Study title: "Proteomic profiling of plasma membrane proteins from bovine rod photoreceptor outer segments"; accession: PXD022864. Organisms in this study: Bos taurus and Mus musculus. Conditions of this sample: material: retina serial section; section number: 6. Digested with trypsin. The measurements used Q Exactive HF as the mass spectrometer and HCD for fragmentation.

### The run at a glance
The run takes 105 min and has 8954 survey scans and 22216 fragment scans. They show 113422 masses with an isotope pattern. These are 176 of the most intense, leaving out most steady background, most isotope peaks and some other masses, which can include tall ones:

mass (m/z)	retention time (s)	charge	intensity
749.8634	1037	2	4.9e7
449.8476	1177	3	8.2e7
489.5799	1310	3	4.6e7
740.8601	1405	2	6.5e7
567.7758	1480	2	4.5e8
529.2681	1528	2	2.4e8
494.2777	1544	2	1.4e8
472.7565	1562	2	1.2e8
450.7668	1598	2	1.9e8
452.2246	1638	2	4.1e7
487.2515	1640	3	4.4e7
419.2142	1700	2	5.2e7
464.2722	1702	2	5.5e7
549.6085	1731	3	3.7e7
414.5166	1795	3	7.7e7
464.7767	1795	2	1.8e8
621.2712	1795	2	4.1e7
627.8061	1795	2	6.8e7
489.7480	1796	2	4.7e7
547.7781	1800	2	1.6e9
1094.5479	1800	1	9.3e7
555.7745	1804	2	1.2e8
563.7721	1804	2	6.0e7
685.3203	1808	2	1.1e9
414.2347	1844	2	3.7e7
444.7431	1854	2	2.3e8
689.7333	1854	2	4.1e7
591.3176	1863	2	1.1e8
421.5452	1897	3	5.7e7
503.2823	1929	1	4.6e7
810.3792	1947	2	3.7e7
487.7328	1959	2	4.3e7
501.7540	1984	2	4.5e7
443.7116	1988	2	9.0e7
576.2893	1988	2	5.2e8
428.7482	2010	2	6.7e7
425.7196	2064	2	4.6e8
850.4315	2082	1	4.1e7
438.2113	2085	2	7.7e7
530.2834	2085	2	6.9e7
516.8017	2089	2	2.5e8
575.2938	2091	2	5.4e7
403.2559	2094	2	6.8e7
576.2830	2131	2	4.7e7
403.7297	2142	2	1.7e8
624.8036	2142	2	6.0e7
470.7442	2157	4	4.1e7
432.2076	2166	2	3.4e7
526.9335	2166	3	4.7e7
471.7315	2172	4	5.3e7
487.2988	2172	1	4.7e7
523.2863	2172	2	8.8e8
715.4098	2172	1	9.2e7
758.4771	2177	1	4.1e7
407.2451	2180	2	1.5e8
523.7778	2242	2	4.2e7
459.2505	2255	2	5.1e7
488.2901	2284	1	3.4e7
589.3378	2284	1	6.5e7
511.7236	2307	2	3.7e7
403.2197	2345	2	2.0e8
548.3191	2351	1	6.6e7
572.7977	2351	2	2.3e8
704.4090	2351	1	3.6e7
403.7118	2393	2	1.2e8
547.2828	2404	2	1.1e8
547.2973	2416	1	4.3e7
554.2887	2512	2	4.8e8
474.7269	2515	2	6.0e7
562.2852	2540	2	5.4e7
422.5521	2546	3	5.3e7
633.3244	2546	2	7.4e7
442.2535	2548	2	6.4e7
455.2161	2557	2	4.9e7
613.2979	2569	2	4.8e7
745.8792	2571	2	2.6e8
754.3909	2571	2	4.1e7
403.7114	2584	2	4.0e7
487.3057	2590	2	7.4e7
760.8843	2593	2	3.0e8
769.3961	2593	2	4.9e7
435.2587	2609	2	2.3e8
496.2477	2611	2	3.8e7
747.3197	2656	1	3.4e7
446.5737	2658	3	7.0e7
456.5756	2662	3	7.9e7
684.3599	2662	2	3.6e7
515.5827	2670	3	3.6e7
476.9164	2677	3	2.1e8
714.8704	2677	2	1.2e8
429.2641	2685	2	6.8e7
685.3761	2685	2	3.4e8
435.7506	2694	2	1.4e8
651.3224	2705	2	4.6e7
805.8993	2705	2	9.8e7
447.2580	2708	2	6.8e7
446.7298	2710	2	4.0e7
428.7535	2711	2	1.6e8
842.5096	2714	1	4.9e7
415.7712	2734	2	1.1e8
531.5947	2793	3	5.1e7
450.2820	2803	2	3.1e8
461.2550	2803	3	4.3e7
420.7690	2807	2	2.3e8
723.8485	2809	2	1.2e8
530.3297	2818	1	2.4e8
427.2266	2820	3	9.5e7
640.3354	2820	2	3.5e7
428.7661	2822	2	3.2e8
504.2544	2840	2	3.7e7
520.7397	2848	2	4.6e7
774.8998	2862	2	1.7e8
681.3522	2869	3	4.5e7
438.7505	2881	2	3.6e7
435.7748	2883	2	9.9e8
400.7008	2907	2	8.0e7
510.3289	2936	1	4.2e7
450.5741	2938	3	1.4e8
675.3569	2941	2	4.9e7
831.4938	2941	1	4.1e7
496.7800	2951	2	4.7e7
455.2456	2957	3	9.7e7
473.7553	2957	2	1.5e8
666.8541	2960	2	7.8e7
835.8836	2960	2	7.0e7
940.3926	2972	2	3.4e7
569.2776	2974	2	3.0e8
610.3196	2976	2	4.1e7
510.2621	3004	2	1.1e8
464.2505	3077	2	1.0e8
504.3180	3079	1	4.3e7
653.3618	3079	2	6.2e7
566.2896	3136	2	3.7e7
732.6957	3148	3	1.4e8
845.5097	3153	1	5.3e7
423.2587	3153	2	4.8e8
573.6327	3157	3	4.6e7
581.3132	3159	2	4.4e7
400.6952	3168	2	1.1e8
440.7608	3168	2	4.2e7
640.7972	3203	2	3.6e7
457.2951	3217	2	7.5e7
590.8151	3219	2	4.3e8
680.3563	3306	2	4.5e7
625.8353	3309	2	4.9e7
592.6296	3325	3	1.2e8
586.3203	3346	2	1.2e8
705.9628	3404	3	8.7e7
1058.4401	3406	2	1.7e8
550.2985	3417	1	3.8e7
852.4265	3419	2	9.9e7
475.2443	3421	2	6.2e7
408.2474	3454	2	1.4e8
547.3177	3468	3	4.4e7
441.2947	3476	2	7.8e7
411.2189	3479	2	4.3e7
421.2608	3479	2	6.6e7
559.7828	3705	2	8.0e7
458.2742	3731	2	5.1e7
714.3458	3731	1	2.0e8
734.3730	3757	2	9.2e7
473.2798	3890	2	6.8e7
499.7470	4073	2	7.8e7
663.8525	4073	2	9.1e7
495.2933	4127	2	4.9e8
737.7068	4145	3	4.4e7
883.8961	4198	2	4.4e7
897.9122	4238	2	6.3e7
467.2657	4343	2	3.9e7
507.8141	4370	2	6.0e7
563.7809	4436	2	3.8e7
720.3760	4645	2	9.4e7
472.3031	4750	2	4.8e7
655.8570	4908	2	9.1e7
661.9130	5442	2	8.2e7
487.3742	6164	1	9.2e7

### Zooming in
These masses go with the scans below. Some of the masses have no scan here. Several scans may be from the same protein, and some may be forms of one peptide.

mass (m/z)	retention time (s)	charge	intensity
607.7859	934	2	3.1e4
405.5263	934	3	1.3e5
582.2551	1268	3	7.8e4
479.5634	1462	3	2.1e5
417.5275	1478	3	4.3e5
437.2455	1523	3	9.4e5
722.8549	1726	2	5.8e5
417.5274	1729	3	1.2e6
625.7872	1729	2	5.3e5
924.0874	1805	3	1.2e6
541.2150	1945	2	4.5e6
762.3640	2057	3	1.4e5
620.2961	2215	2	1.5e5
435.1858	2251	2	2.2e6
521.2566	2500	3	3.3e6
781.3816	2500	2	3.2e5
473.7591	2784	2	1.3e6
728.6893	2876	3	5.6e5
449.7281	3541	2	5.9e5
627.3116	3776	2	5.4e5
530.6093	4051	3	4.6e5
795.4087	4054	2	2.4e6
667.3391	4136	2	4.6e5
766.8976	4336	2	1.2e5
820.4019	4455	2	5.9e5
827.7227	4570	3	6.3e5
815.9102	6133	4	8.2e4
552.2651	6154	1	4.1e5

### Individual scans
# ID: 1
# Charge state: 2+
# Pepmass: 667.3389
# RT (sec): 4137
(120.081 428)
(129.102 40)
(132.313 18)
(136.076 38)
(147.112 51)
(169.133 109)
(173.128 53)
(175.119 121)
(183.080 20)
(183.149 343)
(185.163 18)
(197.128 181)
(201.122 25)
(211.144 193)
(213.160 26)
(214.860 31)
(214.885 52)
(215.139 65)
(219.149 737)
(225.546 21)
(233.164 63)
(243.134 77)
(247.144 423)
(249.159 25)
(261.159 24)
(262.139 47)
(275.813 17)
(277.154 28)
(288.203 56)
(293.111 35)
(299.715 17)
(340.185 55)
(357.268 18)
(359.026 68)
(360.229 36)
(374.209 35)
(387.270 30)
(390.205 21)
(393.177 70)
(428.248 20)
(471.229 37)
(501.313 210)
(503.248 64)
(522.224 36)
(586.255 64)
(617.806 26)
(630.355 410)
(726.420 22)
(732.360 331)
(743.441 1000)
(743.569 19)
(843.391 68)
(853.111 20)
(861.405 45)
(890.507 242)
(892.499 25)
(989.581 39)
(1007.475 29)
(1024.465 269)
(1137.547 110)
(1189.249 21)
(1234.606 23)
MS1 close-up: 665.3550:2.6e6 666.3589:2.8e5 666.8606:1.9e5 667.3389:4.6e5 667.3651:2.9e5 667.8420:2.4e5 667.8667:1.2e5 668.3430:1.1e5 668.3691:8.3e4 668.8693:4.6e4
Assignments:
732.36 → y6
1024.47 → y8
197.13 → b2
1137.55 → y9
169.13 → a2
393.18 → y3
843.39 → y7-H2O
503.25 → internal PIYE
586.26 → internal PLEMD
340.19 → internal EPL
147.11 → y1
262.14 → y2
861.41 → y7
129.10 → y1-H2O
136.08 → immonium Y
471.23 → internal PLEM
522.22 → y4
374.21 → internal PIY
617.81 → y10++
1234.61 → y10
Peptide call: VPIYEPLEMDK
Assignment confidence: secure
Protein: 5'-nucleotidase (Nt5e, Q61503)

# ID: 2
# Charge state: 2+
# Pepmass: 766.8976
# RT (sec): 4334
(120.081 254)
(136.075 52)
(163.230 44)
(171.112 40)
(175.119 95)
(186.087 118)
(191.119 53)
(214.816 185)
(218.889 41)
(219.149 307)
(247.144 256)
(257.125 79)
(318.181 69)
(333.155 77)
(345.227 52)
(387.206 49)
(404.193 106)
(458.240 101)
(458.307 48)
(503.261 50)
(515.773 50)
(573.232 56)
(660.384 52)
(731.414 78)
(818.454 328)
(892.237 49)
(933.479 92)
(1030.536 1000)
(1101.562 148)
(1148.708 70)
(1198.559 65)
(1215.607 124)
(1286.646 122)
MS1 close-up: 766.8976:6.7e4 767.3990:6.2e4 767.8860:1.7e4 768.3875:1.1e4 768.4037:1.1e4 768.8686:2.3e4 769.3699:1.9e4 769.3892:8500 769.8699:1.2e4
Assignments:
1030.54 → y10
818.45 → y8
219.15 → a2
247.14 → b2
120.08 → immonium F
1101.56 → y11
1215.61 → y12
1286.65 → y13
186.09 → internal AN
404.19 → internal FANA
458.24 → y9-H2O++
175.12 → y1
933.48 → y9
257.13 → internal ANA
731.41 → y7
333.16 → internal FAN
318.18 → b3
573.23 → internal PDSACV
660.38 → y6
345.23 → y3
515.77 → y10++
503.26 → b5
387.21 → internal ACVI
458.31 → y4
171.11 → internal IG
Peptide call: VFANAPDSACVIGLR
Assignment confidence: secure
Protein: ATP-dependent 6-phosphofructokinase, liver type (Pfkl, P12382)

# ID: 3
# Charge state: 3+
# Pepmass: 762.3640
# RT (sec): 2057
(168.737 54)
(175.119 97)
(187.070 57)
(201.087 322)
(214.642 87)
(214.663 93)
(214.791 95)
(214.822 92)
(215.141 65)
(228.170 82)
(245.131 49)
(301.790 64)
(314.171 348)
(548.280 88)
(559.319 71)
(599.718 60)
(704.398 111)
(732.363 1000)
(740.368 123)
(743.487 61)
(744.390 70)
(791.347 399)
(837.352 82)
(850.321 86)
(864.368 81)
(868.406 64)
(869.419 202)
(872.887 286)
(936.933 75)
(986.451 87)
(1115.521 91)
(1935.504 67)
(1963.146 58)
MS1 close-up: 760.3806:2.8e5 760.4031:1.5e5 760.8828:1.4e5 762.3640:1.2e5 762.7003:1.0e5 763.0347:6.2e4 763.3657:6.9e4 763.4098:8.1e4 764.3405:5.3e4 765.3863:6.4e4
Assignments:
732.36 → y7
791.35 → y14++
314.17 → b3
201.09 → b2
872.89 → y15++
869.42 → y8
704.40 → b6
175.12 → y1
548.28 → y5
228.17 → internal VK
864.37 → y15-NH3++
936.93 → y16++
Peptide call: AEIVKYPEEDNQHPSSAQSR
Assignment confidence: probable
Protein: Ras-related protein Rab-28 (Rab28, A0A0J9YV85)

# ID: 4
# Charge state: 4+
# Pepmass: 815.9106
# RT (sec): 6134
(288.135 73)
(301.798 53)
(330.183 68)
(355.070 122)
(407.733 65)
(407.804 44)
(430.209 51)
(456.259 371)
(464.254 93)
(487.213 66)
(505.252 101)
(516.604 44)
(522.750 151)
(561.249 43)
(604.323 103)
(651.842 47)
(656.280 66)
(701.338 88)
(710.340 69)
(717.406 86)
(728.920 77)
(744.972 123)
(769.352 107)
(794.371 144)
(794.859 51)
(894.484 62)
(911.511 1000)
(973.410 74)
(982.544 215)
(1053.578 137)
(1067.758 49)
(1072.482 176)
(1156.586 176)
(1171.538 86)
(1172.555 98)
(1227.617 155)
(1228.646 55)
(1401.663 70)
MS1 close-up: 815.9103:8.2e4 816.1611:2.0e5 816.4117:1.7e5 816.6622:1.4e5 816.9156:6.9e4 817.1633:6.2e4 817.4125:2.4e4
Assignments:
911.51 → y8
456.26 → y8++
982.54 → y9
1053.58 → y10
604.32 → y5
505.25 → y4
717.41 → y6
288.14 → internal TW
656.28 → b6
407.73 → y7++
894.48 → y8-NH3
430.21 → internal VGWS
Peptide call: FGENHAIMGVAFTWVMALAC[Carbamidomethyl]AAPPLVGWSR selected as M+1
Assignment confidence: probable
Protein: Rhodopsin (RHO, P02699, Bos taurus)

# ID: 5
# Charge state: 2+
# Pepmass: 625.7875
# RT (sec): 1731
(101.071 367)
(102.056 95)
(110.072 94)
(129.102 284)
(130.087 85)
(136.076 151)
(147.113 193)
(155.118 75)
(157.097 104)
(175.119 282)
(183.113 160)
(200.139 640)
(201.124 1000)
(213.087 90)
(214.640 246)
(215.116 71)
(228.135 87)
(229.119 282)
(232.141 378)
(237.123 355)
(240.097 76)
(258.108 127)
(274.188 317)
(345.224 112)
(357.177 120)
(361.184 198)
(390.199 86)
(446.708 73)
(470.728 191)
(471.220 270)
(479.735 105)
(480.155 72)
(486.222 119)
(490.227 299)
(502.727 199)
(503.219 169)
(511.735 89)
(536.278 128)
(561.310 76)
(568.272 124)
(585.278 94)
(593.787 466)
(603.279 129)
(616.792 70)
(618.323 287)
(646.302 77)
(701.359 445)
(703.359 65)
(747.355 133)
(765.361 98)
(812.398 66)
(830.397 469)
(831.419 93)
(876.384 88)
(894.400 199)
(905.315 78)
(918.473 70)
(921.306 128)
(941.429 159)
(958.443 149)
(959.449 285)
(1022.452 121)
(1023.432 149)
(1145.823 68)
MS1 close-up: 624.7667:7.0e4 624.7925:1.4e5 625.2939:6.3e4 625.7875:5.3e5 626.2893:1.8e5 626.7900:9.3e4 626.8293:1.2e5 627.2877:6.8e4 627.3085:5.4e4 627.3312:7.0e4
Assignments:
201.12 → a2
830.40 → y7-CH4SO
593.79 → parent-CH4SO++
701.36 → y6-CH4SO
232.14 → y2
101.07 → immonium Q
490.23 → y4
618.32 → y5
175.12 → y1
229.12 → b2
894.40 → y7
502.73 → y8-H2O++
361.18 → y3
503.22 → y8-NH3++
747.36 → y6-H2O
536.28 → y9-CH4SO++
568.27 → y9++
1022.45 → y8
357.18 → b3
486.22 → b4
479.74 → y8-CH4SO++
765.36 → y6
102.06 → immonium E
511.74 → y8++
876.38 → y7-H2O
215.12 → y2-NH3
616.79 → parent-H2O++
Peptide call: DLQEM[Oxidation]KEEGR
Assignment confidence: secure
Protein: Solute carrier family 2, facilitated glucose transporter member 1 (Slc2a1, P17809)

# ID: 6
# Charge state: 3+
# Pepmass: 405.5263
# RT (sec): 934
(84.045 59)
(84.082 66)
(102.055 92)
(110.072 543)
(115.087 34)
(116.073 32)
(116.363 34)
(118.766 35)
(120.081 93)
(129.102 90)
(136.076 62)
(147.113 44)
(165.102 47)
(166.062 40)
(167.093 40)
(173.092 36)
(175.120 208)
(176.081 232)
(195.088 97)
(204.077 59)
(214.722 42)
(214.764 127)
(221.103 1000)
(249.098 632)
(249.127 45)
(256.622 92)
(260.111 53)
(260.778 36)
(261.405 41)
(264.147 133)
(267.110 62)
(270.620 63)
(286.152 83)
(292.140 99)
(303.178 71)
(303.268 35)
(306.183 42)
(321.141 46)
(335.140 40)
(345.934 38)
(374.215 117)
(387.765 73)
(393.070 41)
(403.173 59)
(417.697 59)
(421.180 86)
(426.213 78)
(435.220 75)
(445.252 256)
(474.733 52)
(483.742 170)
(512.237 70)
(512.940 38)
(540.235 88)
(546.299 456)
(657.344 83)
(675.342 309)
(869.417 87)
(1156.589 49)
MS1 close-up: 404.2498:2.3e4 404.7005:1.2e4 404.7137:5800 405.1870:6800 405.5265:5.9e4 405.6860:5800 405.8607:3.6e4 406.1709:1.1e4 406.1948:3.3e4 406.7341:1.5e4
Assignments:
221.10 → a2
249.10 → b2
110.07 → immonium H
546.30 → y5
675.34 → y6
445.25 → y4
175.12 → y1
483.74 → y9++
374.22 → y3
292.14 → internal HPG
195.09 → internal GH
102.06 → immonium E
540.24 → b5
869.42 → y8
421.18 → b8++
286.15 → y2-NH3
426.21 → y8-H2O++
435.22 → y8++
303.18 → y2
512.24 → a5
270.62 → b5++
267.11 → internal HE
403.17 → b4
84.05 → a1
474.73 → y9-H2O++
335.14 → b6++
167.09 → internal GH-CO
173.09 → internal TA
Peptide call: [Gln->pyro-Glu]-QHPGHETAAQR
Assignment confidence: secure
Protein: Inosine-5'-monophosphate dehydrogenase (Impdh1, F7DEU6)

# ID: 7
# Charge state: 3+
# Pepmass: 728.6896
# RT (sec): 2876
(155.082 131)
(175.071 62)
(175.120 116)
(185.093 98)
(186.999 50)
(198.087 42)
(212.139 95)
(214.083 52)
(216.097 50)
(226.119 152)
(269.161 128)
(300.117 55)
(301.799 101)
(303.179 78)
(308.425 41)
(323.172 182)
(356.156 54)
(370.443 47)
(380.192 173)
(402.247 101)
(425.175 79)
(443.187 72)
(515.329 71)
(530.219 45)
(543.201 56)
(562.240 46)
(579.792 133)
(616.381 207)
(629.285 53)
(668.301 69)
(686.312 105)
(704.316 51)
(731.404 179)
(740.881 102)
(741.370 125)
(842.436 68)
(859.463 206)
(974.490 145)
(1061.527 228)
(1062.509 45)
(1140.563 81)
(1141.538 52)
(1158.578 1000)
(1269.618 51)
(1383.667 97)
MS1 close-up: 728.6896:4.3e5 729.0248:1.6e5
Assignments:
1158.58 → y10
1061.53 → y9
616.38 → y5
859.46 → y7
323.17 → internal PPQ
731.40 → y6
380.19 → internal GPPQ
226.12 → internal PQ
974.49 → y8
579.79 → y10++
155.08 → internal GP
175.12 → y1
686.31 → b9-H2O
740.88 → y13++
402.25 → y3
185.09 → internal PS
1383.67 → y12
1140.56 → y10-H2O
303.18 → y2
443.19 → b6-H2O
515.33 → y4
842.44 → y7-NH3
175.07 → b2
300.12 → internal PSD
629.29 → b8-H2O
214.08 → b3-H2O
1141.54 → y10-NH3
1269.62 → y11-NH3
704.32 → b9
216.10 → internal GTG
530.22 → b7-H2O
198.09 → internal GTG-H2O
Peptide call: SSGTGASVGPPQPSDQDTLVQR
Assignment confidence: secure
Protein: PDZ and LIM domain protein 5 (Pdlim5, Q8CI51)

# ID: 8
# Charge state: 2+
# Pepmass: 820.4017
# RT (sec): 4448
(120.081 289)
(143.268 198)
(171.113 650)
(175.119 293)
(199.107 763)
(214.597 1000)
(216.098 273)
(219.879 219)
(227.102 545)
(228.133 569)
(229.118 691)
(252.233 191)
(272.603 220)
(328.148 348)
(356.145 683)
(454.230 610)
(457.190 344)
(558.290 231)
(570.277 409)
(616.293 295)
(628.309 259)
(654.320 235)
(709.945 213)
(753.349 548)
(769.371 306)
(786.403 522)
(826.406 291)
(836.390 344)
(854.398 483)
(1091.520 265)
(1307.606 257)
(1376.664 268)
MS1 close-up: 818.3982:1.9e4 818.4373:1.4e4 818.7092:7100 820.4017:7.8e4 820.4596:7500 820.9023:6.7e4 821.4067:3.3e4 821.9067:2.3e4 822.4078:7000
Assignments:
199.11 → b2
229.12 → y2-NH3
356.15 → internal PEE
171.11 → a2
454.23 → internal PLGAD
228.13 → y2-H2O
753.35 → b14-NH3++
227.10 → internal PE
786.40 → y8
854.40 → b7
570.28 → b5
328.15 → b3
457.19 → b4
836.39 → b7-H2O
769.37 → y8-NH3
616.29 → internal PEELF
826.41 → a7
120.08 → immonium F
216.10 → internal SQ
1376.66 → b13-H2O
1307.61 → b12
654.32 → b12++
Peptide call: TPEELFHPLGADSQV
Assignment confidence: probable
Protein: Solute carrier family 2, facilitated glucose transporter member 1 (Slc2a1, P17809)

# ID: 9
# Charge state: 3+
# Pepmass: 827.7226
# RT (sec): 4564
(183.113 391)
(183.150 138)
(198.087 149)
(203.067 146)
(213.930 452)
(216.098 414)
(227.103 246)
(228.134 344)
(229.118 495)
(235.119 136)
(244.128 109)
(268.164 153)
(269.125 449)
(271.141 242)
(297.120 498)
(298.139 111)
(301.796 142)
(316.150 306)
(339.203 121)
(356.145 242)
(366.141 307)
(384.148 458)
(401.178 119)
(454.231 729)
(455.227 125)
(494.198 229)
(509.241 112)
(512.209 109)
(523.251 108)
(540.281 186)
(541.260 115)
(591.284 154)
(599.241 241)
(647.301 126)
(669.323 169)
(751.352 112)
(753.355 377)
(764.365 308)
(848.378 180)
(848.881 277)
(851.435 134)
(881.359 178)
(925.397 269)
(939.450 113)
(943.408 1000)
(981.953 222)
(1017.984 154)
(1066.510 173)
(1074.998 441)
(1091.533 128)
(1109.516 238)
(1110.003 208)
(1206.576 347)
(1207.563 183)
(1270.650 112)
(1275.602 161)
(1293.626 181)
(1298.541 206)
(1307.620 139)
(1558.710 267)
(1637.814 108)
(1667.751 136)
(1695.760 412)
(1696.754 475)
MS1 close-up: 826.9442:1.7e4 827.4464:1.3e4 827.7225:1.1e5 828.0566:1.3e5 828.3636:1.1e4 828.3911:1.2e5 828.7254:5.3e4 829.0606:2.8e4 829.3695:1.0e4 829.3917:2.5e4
Against scan 8, the neutral mass is about 841.36 Da heavier. Moved by the same mass, divided by the ion's charge: that scan's b4 to 1298.54 (b13 here), b7 to 1695.76 (b16 here), b12++ to 1075.00 (b21++ here).
Assignments:
943.41 → b10
454.23 → internal PLGAD
297.12 → b4
229.12 → y2-NH3
1696.75 → b16 isotope
384.15 → b5
269.13 → a4
1075.00 → b21++
216.10 → internal GAS
1695.76 → b16
753.36 → internal PEELFH
228.13 → y2-H2O
366.14 → b5-H2O
316.15 → y3-NH3
848.88 → b16++ isotope
925.40 → b10-H2O
1558.71 → b15
356.15 → internal PEE
599.24 → b7
1109.52 → b22-H2O++
494.20 → b6-H2O
981.95 → b19++
1110.00 → b22-NH3++
1298.54 → b13
848.38 → b16++
268.16 → internal PLG
198.09 → a3
339.20 → internal PLGA
541.26 → internal PLGADS
512.21 → b6
Peptide call: [Gln->pyro-Glu]-QGGASQSDKTPEELFHPLGADSQV
Assignment confidence: probable
Protein: Solute carrier family 2, facilitated glucose transporter member 1 (Slc2a1, P17809)

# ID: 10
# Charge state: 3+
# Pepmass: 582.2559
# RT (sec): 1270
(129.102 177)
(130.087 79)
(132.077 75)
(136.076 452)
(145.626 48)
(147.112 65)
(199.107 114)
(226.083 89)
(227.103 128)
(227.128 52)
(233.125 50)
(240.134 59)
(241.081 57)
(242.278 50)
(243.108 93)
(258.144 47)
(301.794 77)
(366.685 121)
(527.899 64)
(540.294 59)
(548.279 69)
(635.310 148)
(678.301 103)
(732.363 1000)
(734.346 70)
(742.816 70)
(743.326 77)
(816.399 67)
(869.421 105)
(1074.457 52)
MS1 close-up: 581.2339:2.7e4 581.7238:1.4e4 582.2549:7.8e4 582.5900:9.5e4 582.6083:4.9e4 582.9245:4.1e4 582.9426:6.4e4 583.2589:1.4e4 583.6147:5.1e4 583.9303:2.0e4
Against scan 3, the neutral mass is about 540.32 Da lighter. Recurring here: scan 3's y5, y7 and y8.
Assignments:
732.36 → y7
136.08 → immonium Y
635.31 → y6
227.10 → internal PE
366.69 → y7++
199.11 → internal PE-CO
869.42 → y8
678.30 → y12++
243.11 → internal NQ
742.82 → y13++
548.28 → y5
527.90 → y14+++
233.13 → a2
Peptide call: YPEEDNQHPSSAQSR
Assignment confidence: probable
Protein: Ras-related protein Rab-28 (Rab28, A0A0J9YV85)

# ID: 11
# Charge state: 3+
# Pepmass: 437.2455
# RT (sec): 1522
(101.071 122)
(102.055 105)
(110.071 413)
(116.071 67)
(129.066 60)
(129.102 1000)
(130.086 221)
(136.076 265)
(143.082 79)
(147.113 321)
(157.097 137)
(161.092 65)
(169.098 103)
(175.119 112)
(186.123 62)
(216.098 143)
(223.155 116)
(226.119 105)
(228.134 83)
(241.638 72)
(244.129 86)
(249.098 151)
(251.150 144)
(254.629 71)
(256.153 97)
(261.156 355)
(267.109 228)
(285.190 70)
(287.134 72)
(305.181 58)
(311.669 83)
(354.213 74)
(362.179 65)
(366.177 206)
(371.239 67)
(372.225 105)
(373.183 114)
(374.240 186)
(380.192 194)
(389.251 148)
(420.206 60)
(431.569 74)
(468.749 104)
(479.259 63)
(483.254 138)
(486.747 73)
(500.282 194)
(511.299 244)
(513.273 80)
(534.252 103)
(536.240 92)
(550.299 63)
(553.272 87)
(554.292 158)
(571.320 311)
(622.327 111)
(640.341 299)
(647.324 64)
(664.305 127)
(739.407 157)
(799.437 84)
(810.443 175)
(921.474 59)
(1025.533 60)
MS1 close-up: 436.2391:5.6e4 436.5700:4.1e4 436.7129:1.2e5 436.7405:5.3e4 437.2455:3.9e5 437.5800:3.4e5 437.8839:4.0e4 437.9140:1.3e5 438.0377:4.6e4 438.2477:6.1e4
Assignments:
129.10 → y1-H2O
110.07 → immonium H
261.16 → y2
147.11 → y1
571.32 → b6
640.34 → y5
511.30 → y4
267.11 → internal EH
130.09 → y1-NH3
366.18 → internal VEH
500.28 → b5
380.19 → internal EHI
374.24 → y3
810.44 → y7
554.29 → b6-NH3
739.41 → y6
249.10 → internal EH-H2O
251.15 → internal HI
216.10 → internal SQ
483.25 → b5-NH3
157.10 → internal GV
101.07 → immonium Q
223.16 → internal HI-CO
622.33 → y5-H2O
102.06 → immonium E
372.23 → b4
468.75 → b9++
169.10 → b2-NH3
256.15 → y4++
244.13 → y2-NH3
799.44 → b8
311.67 → y5-H2O++
228.13 → internal IN
513.27 → y9++
431.57 → parent-NH3+++
354.21 → b4-H2O
287.13 → internal SQA
241.64 → b5-H2O++
285.19 → b3
362.18 → internal EHI-H2O
479.26 → internal VEHI
186.12 → b2
1025.53 → y9
921.47 → y8-NH3
Peptide call: KGVSQAVEHINK
Assignment confidence: secure
Protein: Alpha-enolase (Eno1, P17182)

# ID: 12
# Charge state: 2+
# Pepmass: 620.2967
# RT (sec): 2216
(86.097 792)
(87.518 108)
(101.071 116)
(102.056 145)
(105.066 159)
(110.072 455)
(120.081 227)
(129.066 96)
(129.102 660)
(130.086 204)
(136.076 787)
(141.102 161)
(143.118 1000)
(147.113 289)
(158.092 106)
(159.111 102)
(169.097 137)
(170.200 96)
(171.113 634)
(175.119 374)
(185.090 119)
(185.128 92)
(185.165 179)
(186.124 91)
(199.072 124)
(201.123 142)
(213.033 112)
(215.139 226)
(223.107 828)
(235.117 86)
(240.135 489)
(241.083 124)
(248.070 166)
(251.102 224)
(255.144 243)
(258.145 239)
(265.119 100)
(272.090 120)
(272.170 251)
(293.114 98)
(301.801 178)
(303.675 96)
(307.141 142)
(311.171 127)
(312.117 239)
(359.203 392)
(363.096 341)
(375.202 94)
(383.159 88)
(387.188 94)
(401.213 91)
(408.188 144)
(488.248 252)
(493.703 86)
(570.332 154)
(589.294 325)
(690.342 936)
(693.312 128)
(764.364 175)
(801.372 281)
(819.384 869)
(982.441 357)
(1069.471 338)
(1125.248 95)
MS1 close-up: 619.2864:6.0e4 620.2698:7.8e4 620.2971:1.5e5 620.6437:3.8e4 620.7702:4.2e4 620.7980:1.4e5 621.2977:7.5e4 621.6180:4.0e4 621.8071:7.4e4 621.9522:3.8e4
Assignments:
143.12 → a2
690.34 → y6
819.38 → y7
223.11 → internal SY-CO
86.10 → immonium L/I
136.08 → immonium Y
171.11 → b2
240.14 → b3-H2O
359.20 → y3
175.12 → y1
982.44 → y8
1069.47 → y9
589.29 → y5
801.37 → y7-H2O
488.25 → y4
272.17 → y2
255.14 → y2-NH3
258.15 → b3
251.10 → internal SY
102.06 → immonium E
201.12 → internal LS
185.09 → internal SP
158.09 → y1-NH3
265.12 → internal YE-CO
293.11 → internal YE
Peptide call: GLSYETTESPR
Assignment confidence: secure
Protein: Reticulon-1 (Rtn1, Q8K0T0)

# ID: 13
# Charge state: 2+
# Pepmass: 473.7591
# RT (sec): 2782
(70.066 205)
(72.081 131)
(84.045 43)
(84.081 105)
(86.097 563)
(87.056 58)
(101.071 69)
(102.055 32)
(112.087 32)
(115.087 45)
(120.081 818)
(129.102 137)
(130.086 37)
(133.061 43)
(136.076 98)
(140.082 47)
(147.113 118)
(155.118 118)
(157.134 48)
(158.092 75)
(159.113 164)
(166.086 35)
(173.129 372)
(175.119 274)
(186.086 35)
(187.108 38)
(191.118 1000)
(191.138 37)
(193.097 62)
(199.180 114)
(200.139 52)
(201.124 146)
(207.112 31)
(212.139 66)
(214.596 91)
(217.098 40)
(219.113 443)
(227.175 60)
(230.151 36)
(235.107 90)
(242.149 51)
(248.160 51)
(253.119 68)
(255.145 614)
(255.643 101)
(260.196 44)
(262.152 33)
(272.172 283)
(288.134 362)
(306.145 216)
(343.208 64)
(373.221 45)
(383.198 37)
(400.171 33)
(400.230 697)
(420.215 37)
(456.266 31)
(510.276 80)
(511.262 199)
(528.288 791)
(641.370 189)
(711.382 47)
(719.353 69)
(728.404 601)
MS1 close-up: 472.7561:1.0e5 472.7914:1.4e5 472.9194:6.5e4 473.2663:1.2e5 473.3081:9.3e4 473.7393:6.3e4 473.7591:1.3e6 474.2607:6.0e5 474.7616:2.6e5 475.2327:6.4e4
Assignments:
191.12 → a2
120.08 → immonium F
528.29 → y5
400.23 → y4
255.15 → y2-NH3
728.40 → y7
86.10 → immonium L/I
219.11 → b2
173.13 → internal SI-CO
288.13 → b3-H2O
272.17 → y2
175.12 → y1
306.15 → b3
70.07 → immonium P
511.26 → y5-NH3
641.37 → y6
201.12 → internal SI
235.11 → internal FS
158.09 → y1-NH3
101.07 → immonium Q
343.21 → y3
242.15 → internal IQ
711.38 → y7-NH3
84.05 → immonium Q-NH3
217.10 → internal FS-H2O
186.09 → internal QG
112.09 → immonium R-NH3
207.11 → internal FS-CO
Peptide call: AFSIQGAPR
Assignment confidence: secure
Protein: BAR domain-containing protein (Amph, Q8BXH2)

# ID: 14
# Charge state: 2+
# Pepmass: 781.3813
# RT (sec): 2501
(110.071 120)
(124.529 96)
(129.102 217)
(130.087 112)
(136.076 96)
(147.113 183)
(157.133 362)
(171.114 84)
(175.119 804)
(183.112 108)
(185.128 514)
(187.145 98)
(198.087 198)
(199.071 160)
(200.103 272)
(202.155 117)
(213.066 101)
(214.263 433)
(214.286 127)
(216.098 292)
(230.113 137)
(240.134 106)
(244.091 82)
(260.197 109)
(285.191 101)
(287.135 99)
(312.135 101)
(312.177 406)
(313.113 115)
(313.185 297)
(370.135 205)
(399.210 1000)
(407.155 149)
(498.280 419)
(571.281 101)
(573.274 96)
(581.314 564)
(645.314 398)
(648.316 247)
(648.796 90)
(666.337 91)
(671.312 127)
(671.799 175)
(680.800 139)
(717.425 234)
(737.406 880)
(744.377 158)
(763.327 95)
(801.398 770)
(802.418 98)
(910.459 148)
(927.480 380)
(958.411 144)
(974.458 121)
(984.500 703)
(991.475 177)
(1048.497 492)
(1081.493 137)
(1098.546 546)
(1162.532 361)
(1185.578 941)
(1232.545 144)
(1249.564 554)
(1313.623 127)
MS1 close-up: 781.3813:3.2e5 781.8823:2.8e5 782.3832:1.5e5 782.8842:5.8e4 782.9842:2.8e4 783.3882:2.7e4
Assignments:
399.21 → y3
1185.58 → y11-CH4SO
737.41 → y7-CH4SO
175.12 → y1
801.40 → y7
984.50 → y9-CH4SO
581.31 → y5-CH4SO
1249.56 → y11
1098.55 → y10-CH4SO
185.13 → b2
1048.50 → y9
498.28 → y4
312.18 → y2
645.31 → y5
927.48 → y8-CH4SO
157.13 → a2
1162.53 → y10
313.19 → b3
216.10 → internal QS
200.10 → internal AQ
198.09 → internal QS-H2O
991.48 → y8
744.38 → y6
1232.55 → y11-NH3
680.80 → y12-NH3++
1313.62 → y12-CH4SO
974.46 → y8-NH3
110.07 → immonium H
285.19 → a3
571.28 → b6
287.14 → internal AQS
Peptide call: LAQSNGW[Trp->Kynurenin]GVM[Oxidation]VSHR
Assignment confidence: probable
Protein: Alpha-enolase (Eno1, P17182) (or a close relative)

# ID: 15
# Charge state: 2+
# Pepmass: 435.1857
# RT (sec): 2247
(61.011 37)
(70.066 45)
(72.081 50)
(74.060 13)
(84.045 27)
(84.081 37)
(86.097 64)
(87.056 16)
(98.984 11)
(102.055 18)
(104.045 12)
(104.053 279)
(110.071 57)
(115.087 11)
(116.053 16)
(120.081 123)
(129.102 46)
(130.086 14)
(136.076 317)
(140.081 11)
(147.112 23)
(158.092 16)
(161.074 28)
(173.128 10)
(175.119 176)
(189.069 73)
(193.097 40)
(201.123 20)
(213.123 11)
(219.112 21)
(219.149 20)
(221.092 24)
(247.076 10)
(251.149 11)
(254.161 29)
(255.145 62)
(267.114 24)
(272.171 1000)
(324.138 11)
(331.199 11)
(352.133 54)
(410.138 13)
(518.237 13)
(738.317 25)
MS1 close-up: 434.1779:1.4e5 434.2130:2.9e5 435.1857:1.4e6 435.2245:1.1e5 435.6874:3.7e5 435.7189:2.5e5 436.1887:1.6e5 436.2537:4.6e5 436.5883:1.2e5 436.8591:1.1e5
Assignments:
272.17 → y2
136.08 → immonium Y
104.05 → immonium M
175.12 → y1
189.07 → b2
255.15 → y2-NH3
352.13 → b3
70.07 → immonium P
193.10 → internal GY-CO
254.16 → y2-H2O
161.07 → a2
738.32 → y6
221.09 → internal GY
158.09 → y1-NH3
410.14 → internal YMD
518.24 → y4
324.14 → a3
247.08 → internal MD
Peptide call: MGYMDPR
Assignment confidence: secure
Protein: Splicing factor, proline- and glutamine-rich (Sfpq, Q8VIJ6)

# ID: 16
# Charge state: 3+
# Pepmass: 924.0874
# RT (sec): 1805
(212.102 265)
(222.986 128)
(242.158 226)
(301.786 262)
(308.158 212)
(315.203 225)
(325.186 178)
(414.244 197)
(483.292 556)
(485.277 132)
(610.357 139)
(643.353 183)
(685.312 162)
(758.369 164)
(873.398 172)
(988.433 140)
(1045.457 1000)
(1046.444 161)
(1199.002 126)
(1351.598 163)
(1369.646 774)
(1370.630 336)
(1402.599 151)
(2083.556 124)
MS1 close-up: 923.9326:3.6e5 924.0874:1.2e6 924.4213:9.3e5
Assignments: no assignments
Peptide call: unidentified

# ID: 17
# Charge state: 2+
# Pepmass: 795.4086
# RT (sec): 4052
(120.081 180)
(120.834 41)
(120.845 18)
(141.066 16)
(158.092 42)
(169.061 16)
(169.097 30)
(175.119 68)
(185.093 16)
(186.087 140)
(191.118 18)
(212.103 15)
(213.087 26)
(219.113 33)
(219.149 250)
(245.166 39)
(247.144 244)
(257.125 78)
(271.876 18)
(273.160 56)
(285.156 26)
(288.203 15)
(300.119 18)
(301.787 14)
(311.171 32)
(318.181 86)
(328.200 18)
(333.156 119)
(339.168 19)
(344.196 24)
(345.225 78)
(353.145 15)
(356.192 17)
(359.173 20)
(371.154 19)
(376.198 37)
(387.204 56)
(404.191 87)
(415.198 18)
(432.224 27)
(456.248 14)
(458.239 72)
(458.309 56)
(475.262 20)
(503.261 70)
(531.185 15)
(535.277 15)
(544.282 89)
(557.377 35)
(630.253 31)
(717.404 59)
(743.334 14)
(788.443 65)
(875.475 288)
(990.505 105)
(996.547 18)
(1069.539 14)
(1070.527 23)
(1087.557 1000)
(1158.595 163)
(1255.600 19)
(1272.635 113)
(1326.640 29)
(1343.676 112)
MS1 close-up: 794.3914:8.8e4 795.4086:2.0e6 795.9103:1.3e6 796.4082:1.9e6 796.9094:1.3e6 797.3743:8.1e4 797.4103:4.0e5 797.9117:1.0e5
Against scan 2, this peptide measures about 57.02 Da heavier. Shared peaks include scan 2's b2, b3, b5, y1, y3 and y4. Moved by the same mass: that scan's y6 to 717.40, y7 to 788.44, y8 to 875.48, y9 to 990.51, y10 to 1087.56.
Assignments:
1087.56 → y10
875.48 → y8
219.15 → a2
247.14 → b2
120.08 → immonium F
1158.60 → y11
186.09 → internal AN
333.16 → internal FAN
1272.64 → y12
1343.68 → y13
990.51 → y9
544.28 → y10++
404.19 → internal FANA
318.18 → b3
345.23 → y3
257.13 → internal ANA
503.26 → b5
175.12 → y1
788.44 → y7
717.40 → y6
458.31 → y4
158.09 → y1-NH3
557.38 → y5
219.11 → internal FA
630.25 → internal PDSAC[Carbamidomethyl]V
169.10 → internal AP
1326.64 → y13-NH3
432.22 → b4
213.09 → internal PD
1070.53 → y10-NH3
371.15 → internal APDS
1255.60 → y12-NH3
415.20 → b4-NH3
328.20 → y3-NH3
191.12 → internal FA-CO
300.12 → internal PDS
185.09 → internal PD-CO
535.28 → y10-H2O++
531.19 → internal PDSAC[Carbamidomethyl]
288.20 → y2
1069.54 → y10-H2O
Peptide call: VFANAPDSAC[Carbamidomethyl]VIGLR
Assignment confidence: secure
Protein: ATP-dependent 6-phosphofructokinase, liver type (Pfkl, P12382)

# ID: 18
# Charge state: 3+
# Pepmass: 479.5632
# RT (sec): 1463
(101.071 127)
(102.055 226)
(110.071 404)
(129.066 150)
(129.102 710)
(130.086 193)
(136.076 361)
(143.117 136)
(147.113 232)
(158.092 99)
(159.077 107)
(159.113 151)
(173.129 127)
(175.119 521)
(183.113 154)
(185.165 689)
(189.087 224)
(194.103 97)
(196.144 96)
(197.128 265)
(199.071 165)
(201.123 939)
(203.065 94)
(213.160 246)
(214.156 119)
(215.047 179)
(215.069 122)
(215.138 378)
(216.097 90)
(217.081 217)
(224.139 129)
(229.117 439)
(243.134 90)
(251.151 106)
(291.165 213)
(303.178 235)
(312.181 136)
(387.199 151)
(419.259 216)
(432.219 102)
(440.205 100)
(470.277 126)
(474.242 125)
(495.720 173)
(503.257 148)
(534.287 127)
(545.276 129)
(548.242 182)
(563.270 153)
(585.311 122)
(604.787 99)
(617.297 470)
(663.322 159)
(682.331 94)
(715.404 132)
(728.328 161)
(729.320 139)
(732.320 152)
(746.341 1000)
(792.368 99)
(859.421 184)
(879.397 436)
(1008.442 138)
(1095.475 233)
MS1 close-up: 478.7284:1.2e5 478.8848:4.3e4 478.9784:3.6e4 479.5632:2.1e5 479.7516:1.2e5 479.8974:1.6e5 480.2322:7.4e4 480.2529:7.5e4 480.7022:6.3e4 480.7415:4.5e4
Assignments:
201.12 → a2
129.10 → y1-H2O
229.12 → b2
879.40 → y8
1095.48 → y10
147.11 → y1
102.06 → immonium E
419.26 → y4
291.17 → y3
130.09 → y1-NH3
548.24 → y10++
495.72 → y9-H2O++
663.32 → y6
1008.44 → y9
534.29 → y5
440.21 → y8++
792.37 → y7
604.79 → y11++
Peptide call: VELSESEEDKGSK
Assignment confidence: secure
Protein: Serine/arginine repetitive matrix protein 1 (Srrm1, Q52KI8)
Looks chimeric with: VLENAEGAR, 2+, precursor 479.75. Ions: y1 175.12, b2 213.16, y3 303.18, y4 432.22, y5 503.26, y6 617.30, y7 746.34, y8 859.42

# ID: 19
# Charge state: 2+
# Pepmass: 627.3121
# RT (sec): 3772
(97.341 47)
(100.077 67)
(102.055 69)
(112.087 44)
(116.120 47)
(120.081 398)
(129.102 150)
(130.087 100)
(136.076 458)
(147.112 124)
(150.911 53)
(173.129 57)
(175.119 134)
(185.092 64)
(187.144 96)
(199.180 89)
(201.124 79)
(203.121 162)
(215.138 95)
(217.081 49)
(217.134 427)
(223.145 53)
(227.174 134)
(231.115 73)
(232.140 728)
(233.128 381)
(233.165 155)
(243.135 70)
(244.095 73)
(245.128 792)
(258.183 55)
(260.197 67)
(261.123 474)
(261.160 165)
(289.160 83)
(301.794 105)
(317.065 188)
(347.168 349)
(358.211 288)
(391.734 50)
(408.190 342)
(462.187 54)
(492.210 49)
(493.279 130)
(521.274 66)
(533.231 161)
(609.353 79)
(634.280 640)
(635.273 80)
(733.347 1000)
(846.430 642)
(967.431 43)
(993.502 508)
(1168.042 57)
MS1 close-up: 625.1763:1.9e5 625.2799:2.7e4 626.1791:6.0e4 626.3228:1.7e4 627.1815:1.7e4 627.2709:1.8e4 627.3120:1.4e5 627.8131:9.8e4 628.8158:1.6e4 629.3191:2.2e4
Assignments:
733.35 → y7
245.13 → internal PF
232.14 → y2
846.43 → y8
634.28 → y6
993.50 → y9
261.12 → b2
136.08 → immonium Y
217.13 → internal PF-CO
120.08 → immonium F
233.13 → a2
347.17 → y3
408.19 → b3
358.21 → internal PFI
261.16 → internal FI
533.23 → y5
233.17 → internal FI-CO
175.12 → y1
493.28 → a4
201.12 → internal VT
521.27 → b4
173.13 → internal VT-CO
112.09 → immonium R-NH3
Peptide call: YPFIVTADDGR
Assignment confidence: secure
Protein: 5'-nucleotidase (Nt5e, Q61503)

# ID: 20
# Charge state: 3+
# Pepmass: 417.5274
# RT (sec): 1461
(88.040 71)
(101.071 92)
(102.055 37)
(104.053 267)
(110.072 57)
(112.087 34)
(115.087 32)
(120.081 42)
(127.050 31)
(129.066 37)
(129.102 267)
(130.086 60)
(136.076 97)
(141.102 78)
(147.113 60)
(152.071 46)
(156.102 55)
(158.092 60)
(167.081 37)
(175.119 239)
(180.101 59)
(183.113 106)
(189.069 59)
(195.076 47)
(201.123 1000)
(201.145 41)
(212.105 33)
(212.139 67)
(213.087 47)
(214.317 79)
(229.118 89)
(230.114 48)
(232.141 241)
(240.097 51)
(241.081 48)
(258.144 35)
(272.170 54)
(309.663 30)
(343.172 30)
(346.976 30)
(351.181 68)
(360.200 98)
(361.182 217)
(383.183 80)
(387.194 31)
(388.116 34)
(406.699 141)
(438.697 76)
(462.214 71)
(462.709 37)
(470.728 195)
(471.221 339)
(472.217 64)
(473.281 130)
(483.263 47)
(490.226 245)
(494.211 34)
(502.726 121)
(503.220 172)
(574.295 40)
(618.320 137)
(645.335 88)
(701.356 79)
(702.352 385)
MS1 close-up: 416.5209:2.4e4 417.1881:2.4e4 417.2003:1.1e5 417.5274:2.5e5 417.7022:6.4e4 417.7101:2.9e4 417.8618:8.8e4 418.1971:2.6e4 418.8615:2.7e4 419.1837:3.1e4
Same neutral mass as scan 5, at another charge, but 4 min earlier. Recurring here: scan 5's b2, y1, y2, y3, y4 and y5.
Assignments:
201.12 → a2
104.05 → immonium M
490.23 → y4
232.14 → y2
175.12 → y1
361.18 → y3
503.22 → y8-NH3++
618.32 → y5
502.73 → y8-H2O++
101.07 → immonium Q
229.12 → b2
383.18 → y6++
701.36 → y6-CH4SO
438.70 → y7-H2O++
88.04 → a1
351.18 → y6-CH4SO++
472.22 → y4-H2O
158.09 → y1-NH3
102.06 → immonium E
258.14 → internal KE
112.09 → immonium R-NH3
309.66 → y5++
343.17 → y3-H2O
Peptide call: DLQEM[Oxidation]KEEGR
Assignment confidence: secure
Protein: Solute carrier family 2, facilitated glucose transporter member 1 (Slc2a1, P17809)

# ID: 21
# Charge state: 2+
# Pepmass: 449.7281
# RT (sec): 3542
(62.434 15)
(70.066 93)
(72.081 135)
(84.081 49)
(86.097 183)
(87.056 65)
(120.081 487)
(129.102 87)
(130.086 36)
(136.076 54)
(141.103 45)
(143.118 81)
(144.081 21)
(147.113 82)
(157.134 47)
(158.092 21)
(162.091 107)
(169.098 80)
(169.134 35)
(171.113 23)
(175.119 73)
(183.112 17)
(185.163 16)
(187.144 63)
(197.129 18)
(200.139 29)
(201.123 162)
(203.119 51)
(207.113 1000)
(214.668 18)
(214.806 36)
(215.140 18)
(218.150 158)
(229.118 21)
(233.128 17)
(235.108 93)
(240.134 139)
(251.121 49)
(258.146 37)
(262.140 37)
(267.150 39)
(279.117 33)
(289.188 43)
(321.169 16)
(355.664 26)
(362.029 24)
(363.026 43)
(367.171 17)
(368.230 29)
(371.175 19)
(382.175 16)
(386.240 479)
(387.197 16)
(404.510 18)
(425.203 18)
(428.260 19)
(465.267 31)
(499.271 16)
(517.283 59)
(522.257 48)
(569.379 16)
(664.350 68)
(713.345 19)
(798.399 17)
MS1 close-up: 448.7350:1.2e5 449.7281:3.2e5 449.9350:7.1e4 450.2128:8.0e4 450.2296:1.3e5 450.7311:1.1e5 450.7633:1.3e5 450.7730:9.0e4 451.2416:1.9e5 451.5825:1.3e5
Assignments:
207.11 → a2
120.08 → immonium F
386.24 → y4
201.12 → y2-NH3
218.15 → y2
240.13 → internal PAA
70.07 → immonium P
235.11 → b2
129.10 → y1-H2O
147.11 → y1
169.10 → internal PA
664.35 → y6
517.28 → y5
84.08 → immonium K-NH3
251.12 → internal FM-CO
141.10 → internal PA-CO
289.19 → y3
130.09 → y1-NH3
279.12 → internal FM
368.23 → y4-H2O
200.14 → y2-H2O
371.18 → internal MPAA
382.18 → b3
Peptide call: SFFMPAAK
Assignment confidence: secure
Protein: Ubiquitin-like modifier-activating enzyme 1 (Uba1, Q02053)

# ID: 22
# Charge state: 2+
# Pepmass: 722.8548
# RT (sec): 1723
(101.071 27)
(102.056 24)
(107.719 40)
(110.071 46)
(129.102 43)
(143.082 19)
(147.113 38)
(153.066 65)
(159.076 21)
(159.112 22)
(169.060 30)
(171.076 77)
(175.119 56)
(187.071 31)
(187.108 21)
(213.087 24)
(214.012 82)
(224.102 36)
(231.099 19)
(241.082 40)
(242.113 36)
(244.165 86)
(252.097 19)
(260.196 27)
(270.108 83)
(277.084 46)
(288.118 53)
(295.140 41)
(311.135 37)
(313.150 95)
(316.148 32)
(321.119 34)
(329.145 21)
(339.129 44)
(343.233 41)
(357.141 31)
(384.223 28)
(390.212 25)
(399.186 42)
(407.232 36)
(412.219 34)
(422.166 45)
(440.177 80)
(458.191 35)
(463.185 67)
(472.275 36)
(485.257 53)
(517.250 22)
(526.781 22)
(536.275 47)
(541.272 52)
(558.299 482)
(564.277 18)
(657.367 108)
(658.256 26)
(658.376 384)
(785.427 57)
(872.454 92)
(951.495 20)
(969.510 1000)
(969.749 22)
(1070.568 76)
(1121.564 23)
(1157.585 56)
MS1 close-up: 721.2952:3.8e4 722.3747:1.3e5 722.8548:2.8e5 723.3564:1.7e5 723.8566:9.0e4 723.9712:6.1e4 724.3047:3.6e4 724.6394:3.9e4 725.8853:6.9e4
Assignments:
969.51 → y10
558.30 → y6
657.37 → y7
313.15 → internal PSQ
872.45 → y9
270.11 → b3-H2O
785.43 → y8
1157.59 → y12
175.12 → y1
485.26 → y10++
288.12 → b3
541.27 → y6-NH3
295.14 → internal PSQ-H2O
458.19 → b5-H2O
412.22 → internal PSQV
357.14 → b4-H2O
187.07 → b2
169.06 → b2-H2O
101.07 → immonium Q
390.21 → y4
102.06 → a1
526.78 → y11-H2O++
159.08 → a2
951.50 → y10-H2O
Peptide call: EGTSTPSQVPAGGTR
Assignment confidence: secure
Protein: Sterile alpha motif domain-containing protein 11 (Samd11, Q1RNF8)

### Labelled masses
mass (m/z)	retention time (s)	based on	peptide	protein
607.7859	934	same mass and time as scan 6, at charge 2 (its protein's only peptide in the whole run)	[Gln->pyro-Glu]-QHPGHETAAQR	Impdh1 (rests on one peptide)
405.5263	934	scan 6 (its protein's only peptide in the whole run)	[Gln->pyro-Glu]-QHPGHETAAQR	Impdh1 (rests on one peptide)
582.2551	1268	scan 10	YPEEDNQHPSSAQSR	Rab28
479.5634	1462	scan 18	VELSESEEDKGSK	Srrm1
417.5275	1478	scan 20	DLQEM[Oxidation]KEEGR	Slc2a1
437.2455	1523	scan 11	KGVSQAVEHINK	Eno1
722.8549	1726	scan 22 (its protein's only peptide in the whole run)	EGTSTPSQVPAGGTR	Samd11 (rests on one peptide)
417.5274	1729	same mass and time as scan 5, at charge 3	DLQEM[Oxidation]KEEGR	Slc2a1
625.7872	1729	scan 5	DLQEM[Oxidation]KEEGR	Slc2a1
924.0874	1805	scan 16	unlabelled	-
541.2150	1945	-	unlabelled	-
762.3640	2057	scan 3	AEIVKYPEEDNQHPSSAQSR	Rab28
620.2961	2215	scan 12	GLSYETTESPR	Rtn1
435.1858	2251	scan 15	MGYMDPR	Sfpq
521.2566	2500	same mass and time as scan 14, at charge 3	LAQSNGW[Trp->Kynurenin]GVM[Oxidation]VSHR	Eno1 (or a close relative)
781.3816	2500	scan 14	LAQSNGW[Trp->Kynurenin]GVM[Oxidation]VSHR	Eno1 (or a close relative)
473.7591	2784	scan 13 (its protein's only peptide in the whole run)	AFSIQGAPR	Amph (rests on one peptide)
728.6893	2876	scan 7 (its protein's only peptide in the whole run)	SSGTGASVGPPQPSDQDTLVQR	Pdlim5 (rests on one peptide)
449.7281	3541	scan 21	SFFMPAAK	Uba1
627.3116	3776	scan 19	YPFIVTADDGR	Nt5e
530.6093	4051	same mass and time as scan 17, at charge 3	VFANAPDSAC[Carbamidomethyl]VIGLR	Pfkl
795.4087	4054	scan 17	VFANAPDSAC[Carbamidomethyl]VIGLR	Pfkl
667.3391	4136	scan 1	VPIYEPLEMDK	Nt5e
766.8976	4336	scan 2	VFANAPDSACVIGLR	Pfkl
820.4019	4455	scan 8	TPEELFHPLGADSQV	Slc2a1
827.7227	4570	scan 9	[Gln->pyro-Glu]-QGGASQSDKTPEELFHPLGADSQV	Slc2a1
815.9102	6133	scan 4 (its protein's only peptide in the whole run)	FGENHAIMGVAFTWVMALAC[Carbamidomethyl]AAPPLVGWSR selected as M+1	RHO (rests on one peptide)
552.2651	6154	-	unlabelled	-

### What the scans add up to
- Scans 1 and 19: 2 peptides of 5'-nucleotidase (Nt5e, Q61503). These scans cover residues 265-275 and 483-493 of its 576 residues.
- Scans 3 and 10: 2 peptides of Ras-related protein Rab-28 (Rab28, A0A0J9YV85). These scans cover residues 196-215 of its 220 residues.
- Scans 5, 8, 9 and 20: 3 peptides of Solute carrier family 2, facilitated glucose transporter member 1 (Slc2a1, P17809). These scans cover residues 240-249 and 469-492 of its 492 residues.
- Scans 11 and 14: 2 peptides of Alpha-enolase (Eno1, P17182). These scans cover residues 60-71 and 359-372 of its 434 residues. 1 of the peptides could also come from a close relative.